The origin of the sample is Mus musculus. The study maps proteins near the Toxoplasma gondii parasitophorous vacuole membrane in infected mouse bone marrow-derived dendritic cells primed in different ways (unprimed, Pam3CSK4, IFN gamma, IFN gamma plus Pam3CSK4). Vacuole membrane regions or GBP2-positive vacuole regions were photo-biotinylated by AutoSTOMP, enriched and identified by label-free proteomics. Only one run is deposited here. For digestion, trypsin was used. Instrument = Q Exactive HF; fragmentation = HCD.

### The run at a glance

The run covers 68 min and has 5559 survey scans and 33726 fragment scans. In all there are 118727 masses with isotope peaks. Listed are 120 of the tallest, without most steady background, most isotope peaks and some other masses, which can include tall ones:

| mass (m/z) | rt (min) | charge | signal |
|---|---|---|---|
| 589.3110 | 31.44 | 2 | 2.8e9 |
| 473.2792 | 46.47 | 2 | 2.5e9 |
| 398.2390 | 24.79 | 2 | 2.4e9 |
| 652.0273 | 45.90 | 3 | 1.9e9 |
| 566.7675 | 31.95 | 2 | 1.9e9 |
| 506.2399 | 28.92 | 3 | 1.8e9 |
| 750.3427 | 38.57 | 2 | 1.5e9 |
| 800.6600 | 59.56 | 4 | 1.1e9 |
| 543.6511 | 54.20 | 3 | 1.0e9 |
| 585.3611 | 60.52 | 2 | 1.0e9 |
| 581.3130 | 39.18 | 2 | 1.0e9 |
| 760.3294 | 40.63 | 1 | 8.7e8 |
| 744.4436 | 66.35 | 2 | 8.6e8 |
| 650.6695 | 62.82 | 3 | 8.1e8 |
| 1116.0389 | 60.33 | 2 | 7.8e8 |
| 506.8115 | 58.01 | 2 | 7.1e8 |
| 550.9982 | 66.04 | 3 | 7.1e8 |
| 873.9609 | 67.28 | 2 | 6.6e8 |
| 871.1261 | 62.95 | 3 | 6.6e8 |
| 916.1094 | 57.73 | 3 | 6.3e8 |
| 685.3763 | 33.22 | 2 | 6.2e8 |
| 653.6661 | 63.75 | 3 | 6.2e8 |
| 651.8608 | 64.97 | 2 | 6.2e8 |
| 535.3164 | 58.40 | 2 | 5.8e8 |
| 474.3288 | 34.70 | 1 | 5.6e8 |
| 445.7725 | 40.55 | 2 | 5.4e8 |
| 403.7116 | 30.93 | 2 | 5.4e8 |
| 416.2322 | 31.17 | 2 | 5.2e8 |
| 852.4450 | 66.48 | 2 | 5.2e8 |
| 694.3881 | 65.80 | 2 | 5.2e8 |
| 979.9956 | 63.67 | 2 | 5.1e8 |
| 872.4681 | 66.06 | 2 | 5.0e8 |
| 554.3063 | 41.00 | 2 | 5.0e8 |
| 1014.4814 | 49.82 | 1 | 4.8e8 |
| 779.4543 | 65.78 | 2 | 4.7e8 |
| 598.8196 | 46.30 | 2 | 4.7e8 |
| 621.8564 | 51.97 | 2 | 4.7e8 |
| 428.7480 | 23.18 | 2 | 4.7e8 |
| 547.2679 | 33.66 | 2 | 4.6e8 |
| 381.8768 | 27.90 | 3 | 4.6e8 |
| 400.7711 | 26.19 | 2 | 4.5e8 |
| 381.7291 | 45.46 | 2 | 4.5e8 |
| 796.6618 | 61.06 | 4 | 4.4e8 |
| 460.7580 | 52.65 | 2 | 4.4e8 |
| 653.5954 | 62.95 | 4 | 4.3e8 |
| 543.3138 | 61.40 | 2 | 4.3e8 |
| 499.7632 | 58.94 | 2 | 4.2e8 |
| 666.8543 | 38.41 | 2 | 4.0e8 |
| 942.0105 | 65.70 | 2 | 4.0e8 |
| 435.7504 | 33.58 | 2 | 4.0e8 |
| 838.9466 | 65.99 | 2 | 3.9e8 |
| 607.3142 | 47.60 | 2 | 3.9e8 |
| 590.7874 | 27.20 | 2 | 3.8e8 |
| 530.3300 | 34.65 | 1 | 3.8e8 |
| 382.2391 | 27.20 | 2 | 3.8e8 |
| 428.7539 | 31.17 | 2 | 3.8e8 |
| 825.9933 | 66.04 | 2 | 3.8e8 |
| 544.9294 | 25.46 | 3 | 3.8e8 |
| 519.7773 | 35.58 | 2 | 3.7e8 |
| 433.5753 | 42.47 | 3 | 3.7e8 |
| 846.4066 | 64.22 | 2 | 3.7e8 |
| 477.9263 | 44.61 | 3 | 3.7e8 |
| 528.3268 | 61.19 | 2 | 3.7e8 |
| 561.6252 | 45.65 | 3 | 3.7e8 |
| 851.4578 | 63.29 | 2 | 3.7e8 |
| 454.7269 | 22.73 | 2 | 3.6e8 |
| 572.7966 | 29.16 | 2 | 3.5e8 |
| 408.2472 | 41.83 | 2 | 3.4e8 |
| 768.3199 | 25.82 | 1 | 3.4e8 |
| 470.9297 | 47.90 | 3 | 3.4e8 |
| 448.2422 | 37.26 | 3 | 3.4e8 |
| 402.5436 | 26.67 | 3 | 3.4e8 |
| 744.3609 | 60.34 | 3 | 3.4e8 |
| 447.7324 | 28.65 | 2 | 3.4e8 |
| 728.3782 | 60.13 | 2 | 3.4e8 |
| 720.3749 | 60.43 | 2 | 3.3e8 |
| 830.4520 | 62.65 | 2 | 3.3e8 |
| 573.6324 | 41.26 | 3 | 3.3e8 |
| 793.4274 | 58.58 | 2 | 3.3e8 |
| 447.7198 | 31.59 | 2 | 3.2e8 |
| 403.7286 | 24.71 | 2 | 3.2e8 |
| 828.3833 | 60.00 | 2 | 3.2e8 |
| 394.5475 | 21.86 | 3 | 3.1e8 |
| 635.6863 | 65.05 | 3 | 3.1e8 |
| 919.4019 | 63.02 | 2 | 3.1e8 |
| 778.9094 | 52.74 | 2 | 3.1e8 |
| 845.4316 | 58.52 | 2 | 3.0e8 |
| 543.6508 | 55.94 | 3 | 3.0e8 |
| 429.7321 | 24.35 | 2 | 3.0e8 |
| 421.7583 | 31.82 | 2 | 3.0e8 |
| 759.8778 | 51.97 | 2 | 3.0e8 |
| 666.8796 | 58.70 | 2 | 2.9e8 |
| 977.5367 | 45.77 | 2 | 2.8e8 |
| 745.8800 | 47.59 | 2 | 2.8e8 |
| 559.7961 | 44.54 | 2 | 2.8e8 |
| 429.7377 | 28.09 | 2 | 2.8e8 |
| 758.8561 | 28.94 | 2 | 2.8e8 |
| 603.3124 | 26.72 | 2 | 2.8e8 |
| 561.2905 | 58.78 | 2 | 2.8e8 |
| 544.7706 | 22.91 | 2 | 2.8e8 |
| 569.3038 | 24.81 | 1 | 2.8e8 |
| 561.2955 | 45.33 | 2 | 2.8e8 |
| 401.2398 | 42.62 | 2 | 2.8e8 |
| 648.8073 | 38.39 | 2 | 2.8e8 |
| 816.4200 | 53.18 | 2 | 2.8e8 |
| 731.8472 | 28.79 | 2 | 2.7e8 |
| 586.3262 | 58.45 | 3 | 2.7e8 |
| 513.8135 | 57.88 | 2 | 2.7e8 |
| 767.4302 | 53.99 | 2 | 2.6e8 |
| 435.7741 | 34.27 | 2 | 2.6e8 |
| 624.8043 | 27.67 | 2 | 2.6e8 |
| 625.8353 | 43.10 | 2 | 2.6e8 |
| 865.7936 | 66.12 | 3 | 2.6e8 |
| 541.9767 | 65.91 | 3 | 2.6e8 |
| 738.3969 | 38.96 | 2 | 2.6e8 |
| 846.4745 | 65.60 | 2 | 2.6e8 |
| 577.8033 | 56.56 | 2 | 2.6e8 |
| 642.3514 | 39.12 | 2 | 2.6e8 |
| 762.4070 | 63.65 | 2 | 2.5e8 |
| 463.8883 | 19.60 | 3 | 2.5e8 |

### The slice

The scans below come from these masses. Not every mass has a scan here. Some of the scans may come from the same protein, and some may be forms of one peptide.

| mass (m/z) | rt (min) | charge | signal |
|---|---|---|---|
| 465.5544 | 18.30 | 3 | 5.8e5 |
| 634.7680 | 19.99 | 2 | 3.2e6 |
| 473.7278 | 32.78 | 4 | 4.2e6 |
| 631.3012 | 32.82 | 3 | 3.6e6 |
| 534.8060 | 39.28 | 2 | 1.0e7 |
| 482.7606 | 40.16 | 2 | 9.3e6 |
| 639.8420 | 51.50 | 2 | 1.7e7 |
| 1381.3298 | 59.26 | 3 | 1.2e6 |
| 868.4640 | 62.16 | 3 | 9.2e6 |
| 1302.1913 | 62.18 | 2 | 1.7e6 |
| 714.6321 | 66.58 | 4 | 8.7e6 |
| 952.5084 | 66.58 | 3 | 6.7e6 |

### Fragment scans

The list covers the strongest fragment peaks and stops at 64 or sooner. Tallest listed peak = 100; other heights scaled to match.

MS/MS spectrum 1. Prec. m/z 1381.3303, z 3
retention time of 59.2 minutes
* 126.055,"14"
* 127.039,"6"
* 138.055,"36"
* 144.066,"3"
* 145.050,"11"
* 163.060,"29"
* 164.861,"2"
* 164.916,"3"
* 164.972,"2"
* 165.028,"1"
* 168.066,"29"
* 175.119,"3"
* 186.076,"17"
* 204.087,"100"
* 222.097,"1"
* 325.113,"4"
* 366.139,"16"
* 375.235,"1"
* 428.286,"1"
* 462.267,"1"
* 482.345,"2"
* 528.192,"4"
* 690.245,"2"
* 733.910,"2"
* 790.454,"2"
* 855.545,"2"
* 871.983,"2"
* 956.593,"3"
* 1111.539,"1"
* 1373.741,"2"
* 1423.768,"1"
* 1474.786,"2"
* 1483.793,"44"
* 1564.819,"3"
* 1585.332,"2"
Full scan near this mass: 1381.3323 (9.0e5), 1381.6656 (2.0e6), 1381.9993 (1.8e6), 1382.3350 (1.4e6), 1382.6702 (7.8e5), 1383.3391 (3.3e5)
Candidate: VILRPYLTPNNQGLYIFQGN[+1378.4757]STVR 0.90
From: Aminopeptidase N (Anpep, P97449)
Annotated peaks: 175.119 y1 +R | 375.235 y3 +TV | 462.267 y4 +S | 482.345 b4 | 855.545 b7 +PYL | 956.593 b8 +T | 733.910 b13^2 | 790.454 b14^2 +L | 871.983 b15^2 +Y | 138.055 ox HexNAc fragment | 144.066 ox HexNAc fragment | 168.066 ox HexNAc-2H2O | 186.076 ox HexNAc-H2O | 204.087 ox HexNAc | 366.139 ox HexHexNAc | 528.192 ox Hex2HexNAc | 1483.793 Y1^2 | 1585.332 Y2^2

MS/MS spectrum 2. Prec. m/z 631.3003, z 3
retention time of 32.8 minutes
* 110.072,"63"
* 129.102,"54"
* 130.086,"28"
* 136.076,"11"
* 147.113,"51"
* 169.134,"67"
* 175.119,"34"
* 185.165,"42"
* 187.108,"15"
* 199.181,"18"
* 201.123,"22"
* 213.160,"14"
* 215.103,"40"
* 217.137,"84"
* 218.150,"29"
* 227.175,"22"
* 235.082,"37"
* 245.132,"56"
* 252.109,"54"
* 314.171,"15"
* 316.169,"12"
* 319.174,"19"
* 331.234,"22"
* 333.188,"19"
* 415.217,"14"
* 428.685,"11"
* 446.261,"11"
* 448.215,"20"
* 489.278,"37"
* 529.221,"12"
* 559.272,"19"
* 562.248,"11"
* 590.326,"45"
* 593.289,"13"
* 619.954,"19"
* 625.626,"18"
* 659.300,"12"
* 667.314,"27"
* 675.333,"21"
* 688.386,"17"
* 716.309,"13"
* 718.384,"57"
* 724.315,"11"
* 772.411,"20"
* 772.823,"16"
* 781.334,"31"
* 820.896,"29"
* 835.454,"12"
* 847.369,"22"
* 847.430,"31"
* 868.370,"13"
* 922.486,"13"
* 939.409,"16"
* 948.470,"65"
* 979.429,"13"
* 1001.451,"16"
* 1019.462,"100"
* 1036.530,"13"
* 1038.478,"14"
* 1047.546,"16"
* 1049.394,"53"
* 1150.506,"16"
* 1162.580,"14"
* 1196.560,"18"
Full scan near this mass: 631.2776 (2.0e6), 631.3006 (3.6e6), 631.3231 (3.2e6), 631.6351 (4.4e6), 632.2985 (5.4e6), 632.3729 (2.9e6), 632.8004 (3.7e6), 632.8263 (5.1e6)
Candidate: NHGLHHC[+57.0215]NSFLEDLAK 0.99
From: Nck-associated protein 1-like (Nckap1l, Q8K1X4)
Annotated peaks: 147.113 y1 +K | 218.150 y2 +A | 331.234 y3 +L | 446.261 y4 +D | 688.386 y6 +LE | 835.454 y7 +F | 922.486 y8 +S | 1036.530 y9 +N | 1196.560 y10 +C[+57.0215] | 667.314 y11^2 +H | 820.896 y14^2 +GLH | 593.289 y15^3 +H | 252.109 b2 +NH | 559.272 b5 +GLH | 428.685 b7^2 +HC[+57.0215] | 529.221 b9^2 +NS | 659.300 b11^2 +FL | 781.334 b13^2 +ED | 129.102 y1-H2O | 130.086 y1-NH3 | 201.123 y2-NH3 | 235.082 b2-NH3 | 772.823 b13-NH3^2 | 625.626 precursor-NH3^3 | 110.072 immonium H

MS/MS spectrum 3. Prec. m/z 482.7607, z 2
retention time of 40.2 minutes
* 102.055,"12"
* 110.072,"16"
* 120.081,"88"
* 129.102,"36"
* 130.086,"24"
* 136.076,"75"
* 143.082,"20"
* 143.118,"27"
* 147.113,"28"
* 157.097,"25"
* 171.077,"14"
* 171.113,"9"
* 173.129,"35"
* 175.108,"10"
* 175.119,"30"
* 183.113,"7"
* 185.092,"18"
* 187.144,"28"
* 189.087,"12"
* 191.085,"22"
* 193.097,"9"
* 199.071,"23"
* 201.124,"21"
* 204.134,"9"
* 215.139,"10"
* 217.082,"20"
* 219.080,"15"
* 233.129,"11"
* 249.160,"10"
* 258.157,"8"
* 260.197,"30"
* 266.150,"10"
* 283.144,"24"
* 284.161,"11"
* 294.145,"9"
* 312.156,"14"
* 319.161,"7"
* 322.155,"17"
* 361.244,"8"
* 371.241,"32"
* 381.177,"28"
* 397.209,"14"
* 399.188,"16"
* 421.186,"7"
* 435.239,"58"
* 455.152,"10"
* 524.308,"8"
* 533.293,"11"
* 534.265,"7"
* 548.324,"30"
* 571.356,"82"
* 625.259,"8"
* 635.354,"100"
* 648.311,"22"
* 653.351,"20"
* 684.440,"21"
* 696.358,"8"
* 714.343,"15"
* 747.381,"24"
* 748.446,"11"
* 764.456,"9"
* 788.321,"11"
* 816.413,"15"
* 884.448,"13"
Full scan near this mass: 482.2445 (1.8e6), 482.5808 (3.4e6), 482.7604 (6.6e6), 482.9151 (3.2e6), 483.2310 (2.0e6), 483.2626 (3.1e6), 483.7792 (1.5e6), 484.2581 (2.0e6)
Candidate: ESISLLM[+15.9949]R 0.99
From: Nck-associated protein 1-like (Nckap1l, Q8K1X4)
Annotated peaks: 175.119 y1 +R | 322.155 y2 +M[+15.9949] | 435.239 y3 +L | 548.324 y4 +L | 635.354 y5 +S | 748.446 y6 +I | 217.082 b2 +ES | 258.157 y2-CH4SO | 371.241 y3-CH4SO | 266.150 y4-NH3^2 | 571.356 y5-CH4SO | 684.440 y6-CH4SO | 199.071 b2-H2O | 312.156 b3-H2O | 399.188 b4-H2O | 102.055 a1 | 189.087 a2

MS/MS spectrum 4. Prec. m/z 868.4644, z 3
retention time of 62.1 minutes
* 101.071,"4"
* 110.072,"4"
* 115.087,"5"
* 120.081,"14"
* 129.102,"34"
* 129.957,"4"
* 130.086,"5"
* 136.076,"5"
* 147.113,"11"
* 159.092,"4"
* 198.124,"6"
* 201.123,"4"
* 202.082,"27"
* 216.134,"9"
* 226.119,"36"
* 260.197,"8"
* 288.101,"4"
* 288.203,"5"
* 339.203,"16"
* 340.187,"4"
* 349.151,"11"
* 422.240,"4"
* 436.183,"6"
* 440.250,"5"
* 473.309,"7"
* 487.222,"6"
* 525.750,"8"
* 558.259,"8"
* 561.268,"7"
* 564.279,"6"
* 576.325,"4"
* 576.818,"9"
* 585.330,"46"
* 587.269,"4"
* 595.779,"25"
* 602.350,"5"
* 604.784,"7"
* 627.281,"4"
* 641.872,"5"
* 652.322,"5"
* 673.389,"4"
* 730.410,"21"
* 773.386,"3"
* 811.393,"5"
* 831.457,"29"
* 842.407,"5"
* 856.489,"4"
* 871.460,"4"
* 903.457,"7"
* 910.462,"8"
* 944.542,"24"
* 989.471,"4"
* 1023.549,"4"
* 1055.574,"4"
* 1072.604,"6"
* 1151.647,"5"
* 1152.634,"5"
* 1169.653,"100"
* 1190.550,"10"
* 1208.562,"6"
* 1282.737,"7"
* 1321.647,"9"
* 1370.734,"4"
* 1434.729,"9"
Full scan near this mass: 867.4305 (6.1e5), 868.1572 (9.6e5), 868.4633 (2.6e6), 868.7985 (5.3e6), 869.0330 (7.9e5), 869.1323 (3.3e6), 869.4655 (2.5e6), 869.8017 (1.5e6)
Candidate: SNFSKPELM[+15.9949]ASLLPQLTGAENVLK 0.99
From: Nck-associated protein 1-like (Nckap1l, Q8K1X4)
Annotated peaks: 147.113 y1 +K | 260.197 y2 +L | 473.309 y4 +NV | 602.350 y5 +E | 673.389 y6 +A | 730.410 y7 +G | 831.457 y8 +T | 944.542 y9 +L | 1072.604 y10 +Q | 1169.653 y11 +P | 585.330 y11^2 | 1282.737 y12 +L | 641.872 y12^2 | 202.082 b2 +SN | 349.151 b3 +F | 436.183 b4 +S | 564.279 b5 +K | 903.457 b8 +PEL | 525.750 b9^2 +M[+15.9949] | 561.268 b10^2 +A | 1208.562 b11 +S | 604.784 b11^2 | 1321.647 b12 +L | 1434.729 b13 +L | 129.102 y1-H2O | 130.086 y1-NH3 | 1055.574 y10-NH3 | 1151.647 y11-H2O | 1152.634 y11-NH3 | 576.325 y11-H2O^2 | 576.818 y11-NH3^2 | 1190.550 b11-H2O | 595.779 b11-H2O^2 | 652.322 b12-H2O^2 | 1370.734 b13-CH4SO | 198.124 int(PQ-CO) | 201.123 int(SL) | 216.134 int(SK) | 226.119 int(PQ) | 339.203 int(LPQ) | 340.187 int(PEL) | 440.250 int(PQLT) | 487.222 int(PELM[+15.9949]) | 558.259 int(PELM[+15.9949]A) | 101.071 immonium Q | 120.081 immonium F

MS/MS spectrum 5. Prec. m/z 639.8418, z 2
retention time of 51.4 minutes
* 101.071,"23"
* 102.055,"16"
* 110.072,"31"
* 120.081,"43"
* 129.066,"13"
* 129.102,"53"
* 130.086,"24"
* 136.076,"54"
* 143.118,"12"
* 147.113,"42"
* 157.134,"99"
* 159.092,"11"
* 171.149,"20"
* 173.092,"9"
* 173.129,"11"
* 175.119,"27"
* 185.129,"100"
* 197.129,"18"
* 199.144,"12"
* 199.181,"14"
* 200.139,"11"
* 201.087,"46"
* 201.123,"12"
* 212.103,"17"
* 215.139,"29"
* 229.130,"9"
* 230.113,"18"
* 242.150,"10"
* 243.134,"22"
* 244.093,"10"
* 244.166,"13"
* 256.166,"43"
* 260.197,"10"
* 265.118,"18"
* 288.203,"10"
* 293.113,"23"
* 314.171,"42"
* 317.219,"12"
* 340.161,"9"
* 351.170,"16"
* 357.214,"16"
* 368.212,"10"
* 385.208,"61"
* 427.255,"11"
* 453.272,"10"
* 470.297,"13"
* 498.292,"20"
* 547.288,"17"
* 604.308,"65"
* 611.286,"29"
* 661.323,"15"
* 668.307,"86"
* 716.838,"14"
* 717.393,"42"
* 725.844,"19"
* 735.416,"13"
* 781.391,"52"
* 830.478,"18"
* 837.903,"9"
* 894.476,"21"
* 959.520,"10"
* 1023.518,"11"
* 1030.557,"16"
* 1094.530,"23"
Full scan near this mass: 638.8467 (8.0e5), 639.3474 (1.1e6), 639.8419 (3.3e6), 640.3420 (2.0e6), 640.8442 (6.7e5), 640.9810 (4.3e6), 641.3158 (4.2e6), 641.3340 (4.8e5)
Candidate: ALAEILGPYGM[+15.9949]K 0.99
From: Nck-associated protein 1-like (Nckap1l, Q8K1X4)
Annotated peaks: 147.113 y1 +K | 351.170 y3 +GM[+15.9949] | 611.286 y5 +PY | 668.307 y6 +G | 781.391 y7 +L | 894.476 y8 +I | 1023.518 y9 +E | 185.129 b2 +AL | 256.166 b3 +A | 385.208 b4 +E | 498.292 b5 +I | 129.102 y1-H2O | 130.086 y1-NH3 | 547.288 y5-CH4SO | 604.308 y6-CH4SO | 717.393 y7-CH4SO | 830.478 y8-CH4SO | 959.520 y9-CH4SO | 1030.557 y10-CH4SO | 157.134 a2 | 357.214 a4 | 470.297 a5 | 173.092 int(AE-CO) | 201.087 int(AE) | 215.139 int(EI-CO) | 243.134 int(EI) | 314.171 int(LAE) | 427.255 int(LAEI) | 102.055 immonium E | 136.076 immonium Y

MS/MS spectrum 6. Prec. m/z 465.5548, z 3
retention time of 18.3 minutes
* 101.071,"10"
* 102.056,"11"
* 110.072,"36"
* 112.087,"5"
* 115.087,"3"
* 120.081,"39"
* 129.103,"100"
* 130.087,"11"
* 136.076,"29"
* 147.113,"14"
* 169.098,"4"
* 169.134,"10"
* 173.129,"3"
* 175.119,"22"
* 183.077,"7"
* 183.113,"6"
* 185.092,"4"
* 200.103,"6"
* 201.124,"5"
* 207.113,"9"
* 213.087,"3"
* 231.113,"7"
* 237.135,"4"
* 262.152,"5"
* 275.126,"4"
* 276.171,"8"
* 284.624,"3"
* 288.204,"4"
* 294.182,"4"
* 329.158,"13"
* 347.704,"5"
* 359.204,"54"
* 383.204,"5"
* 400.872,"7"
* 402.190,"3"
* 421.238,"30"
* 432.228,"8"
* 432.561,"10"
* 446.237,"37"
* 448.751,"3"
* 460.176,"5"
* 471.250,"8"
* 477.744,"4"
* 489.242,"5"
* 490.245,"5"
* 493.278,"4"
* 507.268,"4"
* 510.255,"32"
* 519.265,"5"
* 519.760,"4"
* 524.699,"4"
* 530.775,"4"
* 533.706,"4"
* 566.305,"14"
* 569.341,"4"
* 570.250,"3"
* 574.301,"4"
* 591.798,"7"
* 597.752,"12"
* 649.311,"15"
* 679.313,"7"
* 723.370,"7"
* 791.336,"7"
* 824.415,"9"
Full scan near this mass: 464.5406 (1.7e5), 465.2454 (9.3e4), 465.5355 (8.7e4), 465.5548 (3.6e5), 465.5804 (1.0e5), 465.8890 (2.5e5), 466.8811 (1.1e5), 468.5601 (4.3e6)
Candidate: FKGDRPPC[+47.9847]SPSR 0.80
From: Polypyrimidine tract-binding protein 3 (Ptbp3, Q8BHD7), if the peptide is right
Annotated peaks: 175.119 y1 +R | 262.152 y2 +S | 359.204 y3 +P | 446.237 y4 +S | 791.336 y7 +PPC[+47.9847] | 276.171 b2 +FK | 329.158 int(GDR) | 112.087 immonium R-NH3 | 120.081 immonium F

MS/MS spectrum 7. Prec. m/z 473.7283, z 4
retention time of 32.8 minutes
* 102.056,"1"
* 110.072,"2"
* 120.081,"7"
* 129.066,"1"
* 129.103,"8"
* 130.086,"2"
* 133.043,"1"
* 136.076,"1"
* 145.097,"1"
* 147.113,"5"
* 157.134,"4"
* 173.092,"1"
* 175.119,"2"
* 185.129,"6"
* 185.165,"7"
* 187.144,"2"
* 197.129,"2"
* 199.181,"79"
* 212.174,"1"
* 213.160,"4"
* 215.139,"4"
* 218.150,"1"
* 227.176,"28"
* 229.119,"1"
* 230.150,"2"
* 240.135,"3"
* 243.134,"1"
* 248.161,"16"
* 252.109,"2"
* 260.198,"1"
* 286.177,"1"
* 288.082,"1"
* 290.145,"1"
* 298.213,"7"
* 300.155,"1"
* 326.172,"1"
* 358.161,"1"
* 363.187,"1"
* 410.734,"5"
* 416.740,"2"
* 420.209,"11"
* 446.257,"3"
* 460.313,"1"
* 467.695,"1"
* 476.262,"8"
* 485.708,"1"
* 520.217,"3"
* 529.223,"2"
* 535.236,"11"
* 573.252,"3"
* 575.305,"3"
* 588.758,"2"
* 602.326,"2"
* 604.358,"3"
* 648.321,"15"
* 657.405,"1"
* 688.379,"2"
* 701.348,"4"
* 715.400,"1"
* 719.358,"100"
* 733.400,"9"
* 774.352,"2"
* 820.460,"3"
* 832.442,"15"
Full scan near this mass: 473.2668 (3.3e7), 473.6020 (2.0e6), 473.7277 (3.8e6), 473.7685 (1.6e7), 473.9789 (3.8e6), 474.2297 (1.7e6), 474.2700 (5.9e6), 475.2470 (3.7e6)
The same neutral mass as scan 2, at another charge and at about the same time. Shared peaks include scan 2's b2, b9^2, y1, y2 and y4.
Candidate: NHGLHHC[+57.0215]NSFLEDLAK 0.90
From: Nck-associated protein 1-like (Nckap1l, Q8K1X4)
Annotated peaks: 147.113 y1 +K | 218.150 y2 +A | 446.257 y4 +DL | 575.305 y5 +E | 252.109 b2 +NH | 485.708 b8^2 | 529.223 b9^2 +S | 129.103 y1-H2O | 130.086 y1-NH3 | 520.217 b9-H2O^2 | 102.056 immonium E | 110.072 immonium H | 120.081 immonium F | 133.043 immonium C(cam)
Probably mixed in: IIALDGDTK [z=2] - 227.176 b2 | 248.161 y2 | 298.213 b3 | 363.187 y3 | 420.209 y4 | 535.236 y5 | 648.321 y6 | 719.358 y7 | 832.442 y8

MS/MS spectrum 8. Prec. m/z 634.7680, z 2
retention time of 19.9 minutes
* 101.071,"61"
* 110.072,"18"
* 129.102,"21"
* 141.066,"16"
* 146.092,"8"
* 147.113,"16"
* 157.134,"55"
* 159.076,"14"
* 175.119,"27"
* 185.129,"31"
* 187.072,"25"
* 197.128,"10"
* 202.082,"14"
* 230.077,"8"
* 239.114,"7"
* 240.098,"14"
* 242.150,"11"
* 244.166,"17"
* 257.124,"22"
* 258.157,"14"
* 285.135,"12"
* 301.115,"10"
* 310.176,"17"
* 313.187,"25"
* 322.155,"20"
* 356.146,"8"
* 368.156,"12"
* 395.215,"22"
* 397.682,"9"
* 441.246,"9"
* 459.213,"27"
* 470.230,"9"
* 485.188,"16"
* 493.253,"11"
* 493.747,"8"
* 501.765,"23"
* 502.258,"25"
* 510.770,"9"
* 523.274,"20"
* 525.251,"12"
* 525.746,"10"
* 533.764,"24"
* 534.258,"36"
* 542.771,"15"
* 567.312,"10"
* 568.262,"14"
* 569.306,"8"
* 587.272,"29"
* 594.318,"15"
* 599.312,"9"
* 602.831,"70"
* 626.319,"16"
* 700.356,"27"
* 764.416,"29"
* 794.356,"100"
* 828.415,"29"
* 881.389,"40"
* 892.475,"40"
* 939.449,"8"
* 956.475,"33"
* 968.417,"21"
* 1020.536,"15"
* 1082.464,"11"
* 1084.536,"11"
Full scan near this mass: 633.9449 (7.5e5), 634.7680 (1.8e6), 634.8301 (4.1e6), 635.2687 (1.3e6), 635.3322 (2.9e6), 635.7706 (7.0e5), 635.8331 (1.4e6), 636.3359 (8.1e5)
Candidate: ADNSSPEEEYK 0.99
From: Nck-associated protein 1-like (Nckap1l, Q8K1X4)
Annotated peaks: 147.113 y1 +K | 310.176 y2 +Y | 568.262 y4 +EE | 794.356 y6 +PE | 397.682 y6^2 | 881.389 y7 +S | 968.417 y8 +S | 1082.464 y9 +N | 187.072 b2 +AD | 301.115 b3 +N | 129.102 y1-H2O | 159.076 a2 | 356.146 int(PEE) | 485.188 int(PEEE)
Probably mixed in: ALQQQLQHM[+15.9949]R [z=2] - 175.119 y1 | 185.129 b2 | 313.187 b3 | 322.155 y2 | 441.246 b4 | 459.213 y3 | 569.306 b5 | 587.272 y4 | 700.356 y5 | 828.415 y6 | 956.475 y7 | 1084.536 y8

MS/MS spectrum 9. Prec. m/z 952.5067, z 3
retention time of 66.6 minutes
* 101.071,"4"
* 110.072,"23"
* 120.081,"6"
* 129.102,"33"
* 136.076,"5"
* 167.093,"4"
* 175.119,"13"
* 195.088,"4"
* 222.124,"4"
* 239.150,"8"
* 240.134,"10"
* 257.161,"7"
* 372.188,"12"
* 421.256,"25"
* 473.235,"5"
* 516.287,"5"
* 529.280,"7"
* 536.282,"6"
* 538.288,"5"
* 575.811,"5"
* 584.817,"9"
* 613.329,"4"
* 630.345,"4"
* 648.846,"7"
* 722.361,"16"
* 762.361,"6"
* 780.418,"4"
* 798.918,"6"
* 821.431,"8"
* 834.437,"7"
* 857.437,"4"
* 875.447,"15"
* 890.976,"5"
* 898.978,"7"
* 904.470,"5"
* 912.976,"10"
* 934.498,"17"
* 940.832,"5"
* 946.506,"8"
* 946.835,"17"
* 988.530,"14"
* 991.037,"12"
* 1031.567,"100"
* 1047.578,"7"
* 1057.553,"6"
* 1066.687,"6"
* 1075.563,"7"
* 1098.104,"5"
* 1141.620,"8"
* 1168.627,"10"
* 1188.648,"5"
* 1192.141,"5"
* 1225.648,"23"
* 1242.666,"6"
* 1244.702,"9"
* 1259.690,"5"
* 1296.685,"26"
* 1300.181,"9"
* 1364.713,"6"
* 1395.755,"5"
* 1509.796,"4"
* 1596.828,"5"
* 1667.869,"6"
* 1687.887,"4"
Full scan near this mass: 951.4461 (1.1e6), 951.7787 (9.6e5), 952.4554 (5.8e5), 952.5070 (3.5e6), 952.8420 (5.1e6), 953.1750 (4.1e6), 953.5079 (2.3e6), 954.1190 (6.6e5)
Candidate: KQDTTSTIISIASNVAGHPLVWDFVR 0.99
From: Aminopeptidase N (Anpep, P97449)
Annotated peaks: 175.119 y1 +R | 421.256 y3 +FV | 536.282 y4 +D | 722.361 y5 +W | 821.431 y6 +V | 1031.567 y8 +PL | 516.287 y8^2 | 1168.627 y9 +H | 584.817 y9^2 | 1225.648 y10 +G | 613.329 y10^2 | 1296.685 y11 +A | 648.846 y11^2 | 1395.755 y12 +V | 1509.796 y13 +N | 1596.828 y14 +S | 798.918 y14^2 | 1667.869 y15 +A | 834.437 y15^2 | 890.976 y16^2 +I | 991.037 y18^2 +IS | 1047.578 y19^2 +I | 1098.104 y20^2 +T | 1141.620 y21^2 +S | 1192.141 y22^2 +T | 1242.666 y23^2 +T | 1300.181 y24^2 +D | 257.161 b2 +KQ | 372.188 b3 +D | 473.235 b4 +T | 762.361 b7 +TST | 875.447 b8 +I | 988.530 b9 +I | 1075.563 b10 +S | 538.288 b10^2 | 1188.648 b11 +I | 1259.690 b12 +A | 630.345 b12^2 | 780.418 b15^2 +SNV | 1687.887 b17 +AG | 912.976 b18^2 +H | 575.811 y9-H2O^2 | 239.150 b2-H2O | 240.134 b2-NH3 | 120.081 b2-H2O^2 | 857.437 b8-H2O | 1057.553 b10-H2O | 529.280 b10-H2O^2 | 904.470 b18-NH3^2 | 946.506 precursor-H2O^3 | 946.835 precursor-NH3^3 | 167.093 int(GH-CO) | 195.088 int(GH) | 101.071 immonium Q | 110.072 immonium H

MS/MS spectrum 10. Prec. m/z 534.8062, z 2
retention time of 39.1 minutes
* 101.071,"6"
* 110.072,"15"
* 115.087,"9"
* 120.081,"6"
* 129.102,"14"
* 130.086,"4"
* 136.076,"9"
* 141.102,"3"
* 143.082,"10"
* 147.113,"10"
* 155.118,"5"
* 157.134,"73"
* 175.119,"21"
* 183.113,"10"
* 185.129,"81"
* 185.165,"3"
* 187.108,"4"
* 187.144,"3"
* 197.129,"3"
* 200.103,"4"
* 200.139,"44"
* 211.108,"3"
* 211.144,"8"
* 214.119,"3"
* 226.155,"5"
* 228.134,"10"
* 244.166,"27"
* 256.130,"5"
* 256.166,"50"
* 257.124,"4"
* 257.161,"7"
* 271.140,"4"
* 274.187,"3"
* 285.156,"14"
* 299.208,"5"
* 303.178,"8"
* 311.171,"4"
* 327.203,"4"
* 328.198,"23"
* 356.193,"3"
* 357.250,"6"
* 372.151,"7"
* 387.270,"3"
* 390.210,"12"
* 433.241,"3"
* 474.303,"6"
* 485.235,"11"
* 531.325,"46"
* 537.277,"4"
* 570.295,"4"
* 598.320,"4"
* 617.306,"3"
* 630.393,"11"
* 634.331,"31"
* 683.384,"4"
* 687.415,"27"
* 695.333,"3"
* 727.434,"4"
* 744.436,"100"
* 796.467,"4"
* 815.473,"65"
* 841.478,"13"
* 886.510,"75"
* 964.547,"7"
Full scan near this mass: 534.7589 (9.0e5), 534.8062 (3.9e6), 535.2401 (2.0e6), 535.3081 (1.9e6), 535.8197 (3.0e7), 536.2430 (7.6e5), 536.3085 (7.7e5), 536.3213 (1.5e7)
Candidate: NLNEQLLPK 0.90
From: Nck-associated protein 1-like (Nckap1l, Q8K1X4)
Annotated peaks: 147.113 y1 +K | 244.166 y2 +P | 357.250 y3 +L | 727.434 y6 +EQL | 841.478 y7 +N | 228.134 b2 +NL | 129.102 y1-H2O | 130.086 y1-NH3 | 226.155 y2-H2O | 211.108 b2-NH3 | 695.333 b6-NH3 | 200.139 a2 | 101.071 immonium Q

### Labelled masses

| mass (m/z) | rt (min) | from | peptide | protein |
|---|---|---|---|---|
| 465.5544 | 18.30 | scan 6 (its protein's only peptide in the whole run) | FKGDRPPC[+47.9847]SPSR (uncertain) | Ptbp3, if the peptide is right (rests on one peptide) |
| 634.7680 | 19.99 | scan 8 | ADNSSPEEEYK | Nckap1l |
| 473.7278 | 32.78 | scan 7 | NHGLHHC[+57.0215]NSFLEDLAK | Nckap1l |
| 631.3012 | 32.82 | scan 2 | NHGLHHC[+57.0215]NSFLEDLAK | Nckap1l |
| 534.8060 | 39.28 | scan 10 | NLNEQLLPK | Nckap1l |
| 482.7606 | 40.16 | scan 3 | ESISLLM[+15.9949]R | Nckap1l |
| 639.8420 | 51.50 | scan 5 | ALAEILGPYGM[+15.9949]K | Nckap1l |
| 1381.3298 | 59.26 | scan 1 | VILRPYLTPNNQGLYIFQGN[+1378.4757]STVR | Anpep |
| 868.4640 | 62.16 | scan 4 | SNFSKPELM[+15.9949]ASLLPQLTGAENVLK | Nckap1l |
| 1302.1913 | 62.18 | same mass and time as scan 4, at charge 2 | SNFSKPELM[+15.9949]ASLLPQLTGAENVLK | Nckap1l |
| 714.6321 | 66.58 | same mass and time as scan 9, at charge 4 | KQDTTSTIISIASNVAGHPLVWDFVR | Anpep |
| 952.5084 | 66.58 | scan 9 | KQDTTSTIISIASNVAGHPLVWDFVR | Anpep |

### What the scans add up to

- Scans 1 and 9: 2 peptides of Aminopeptidase N (Anpep, P97449). These scans cover residues 87-110 and 855-880 of its 966 residues.
- Scans 2, 3, 4, 5, 7, 8 and 10: 6 peptides of Nck-associated protein 1-like (Nckap1l, Q8K1X4). These scans cover residues 592-607, 622-630, 839-850, 883-906, 985-995 and 1083-1090 of its 1134 residues.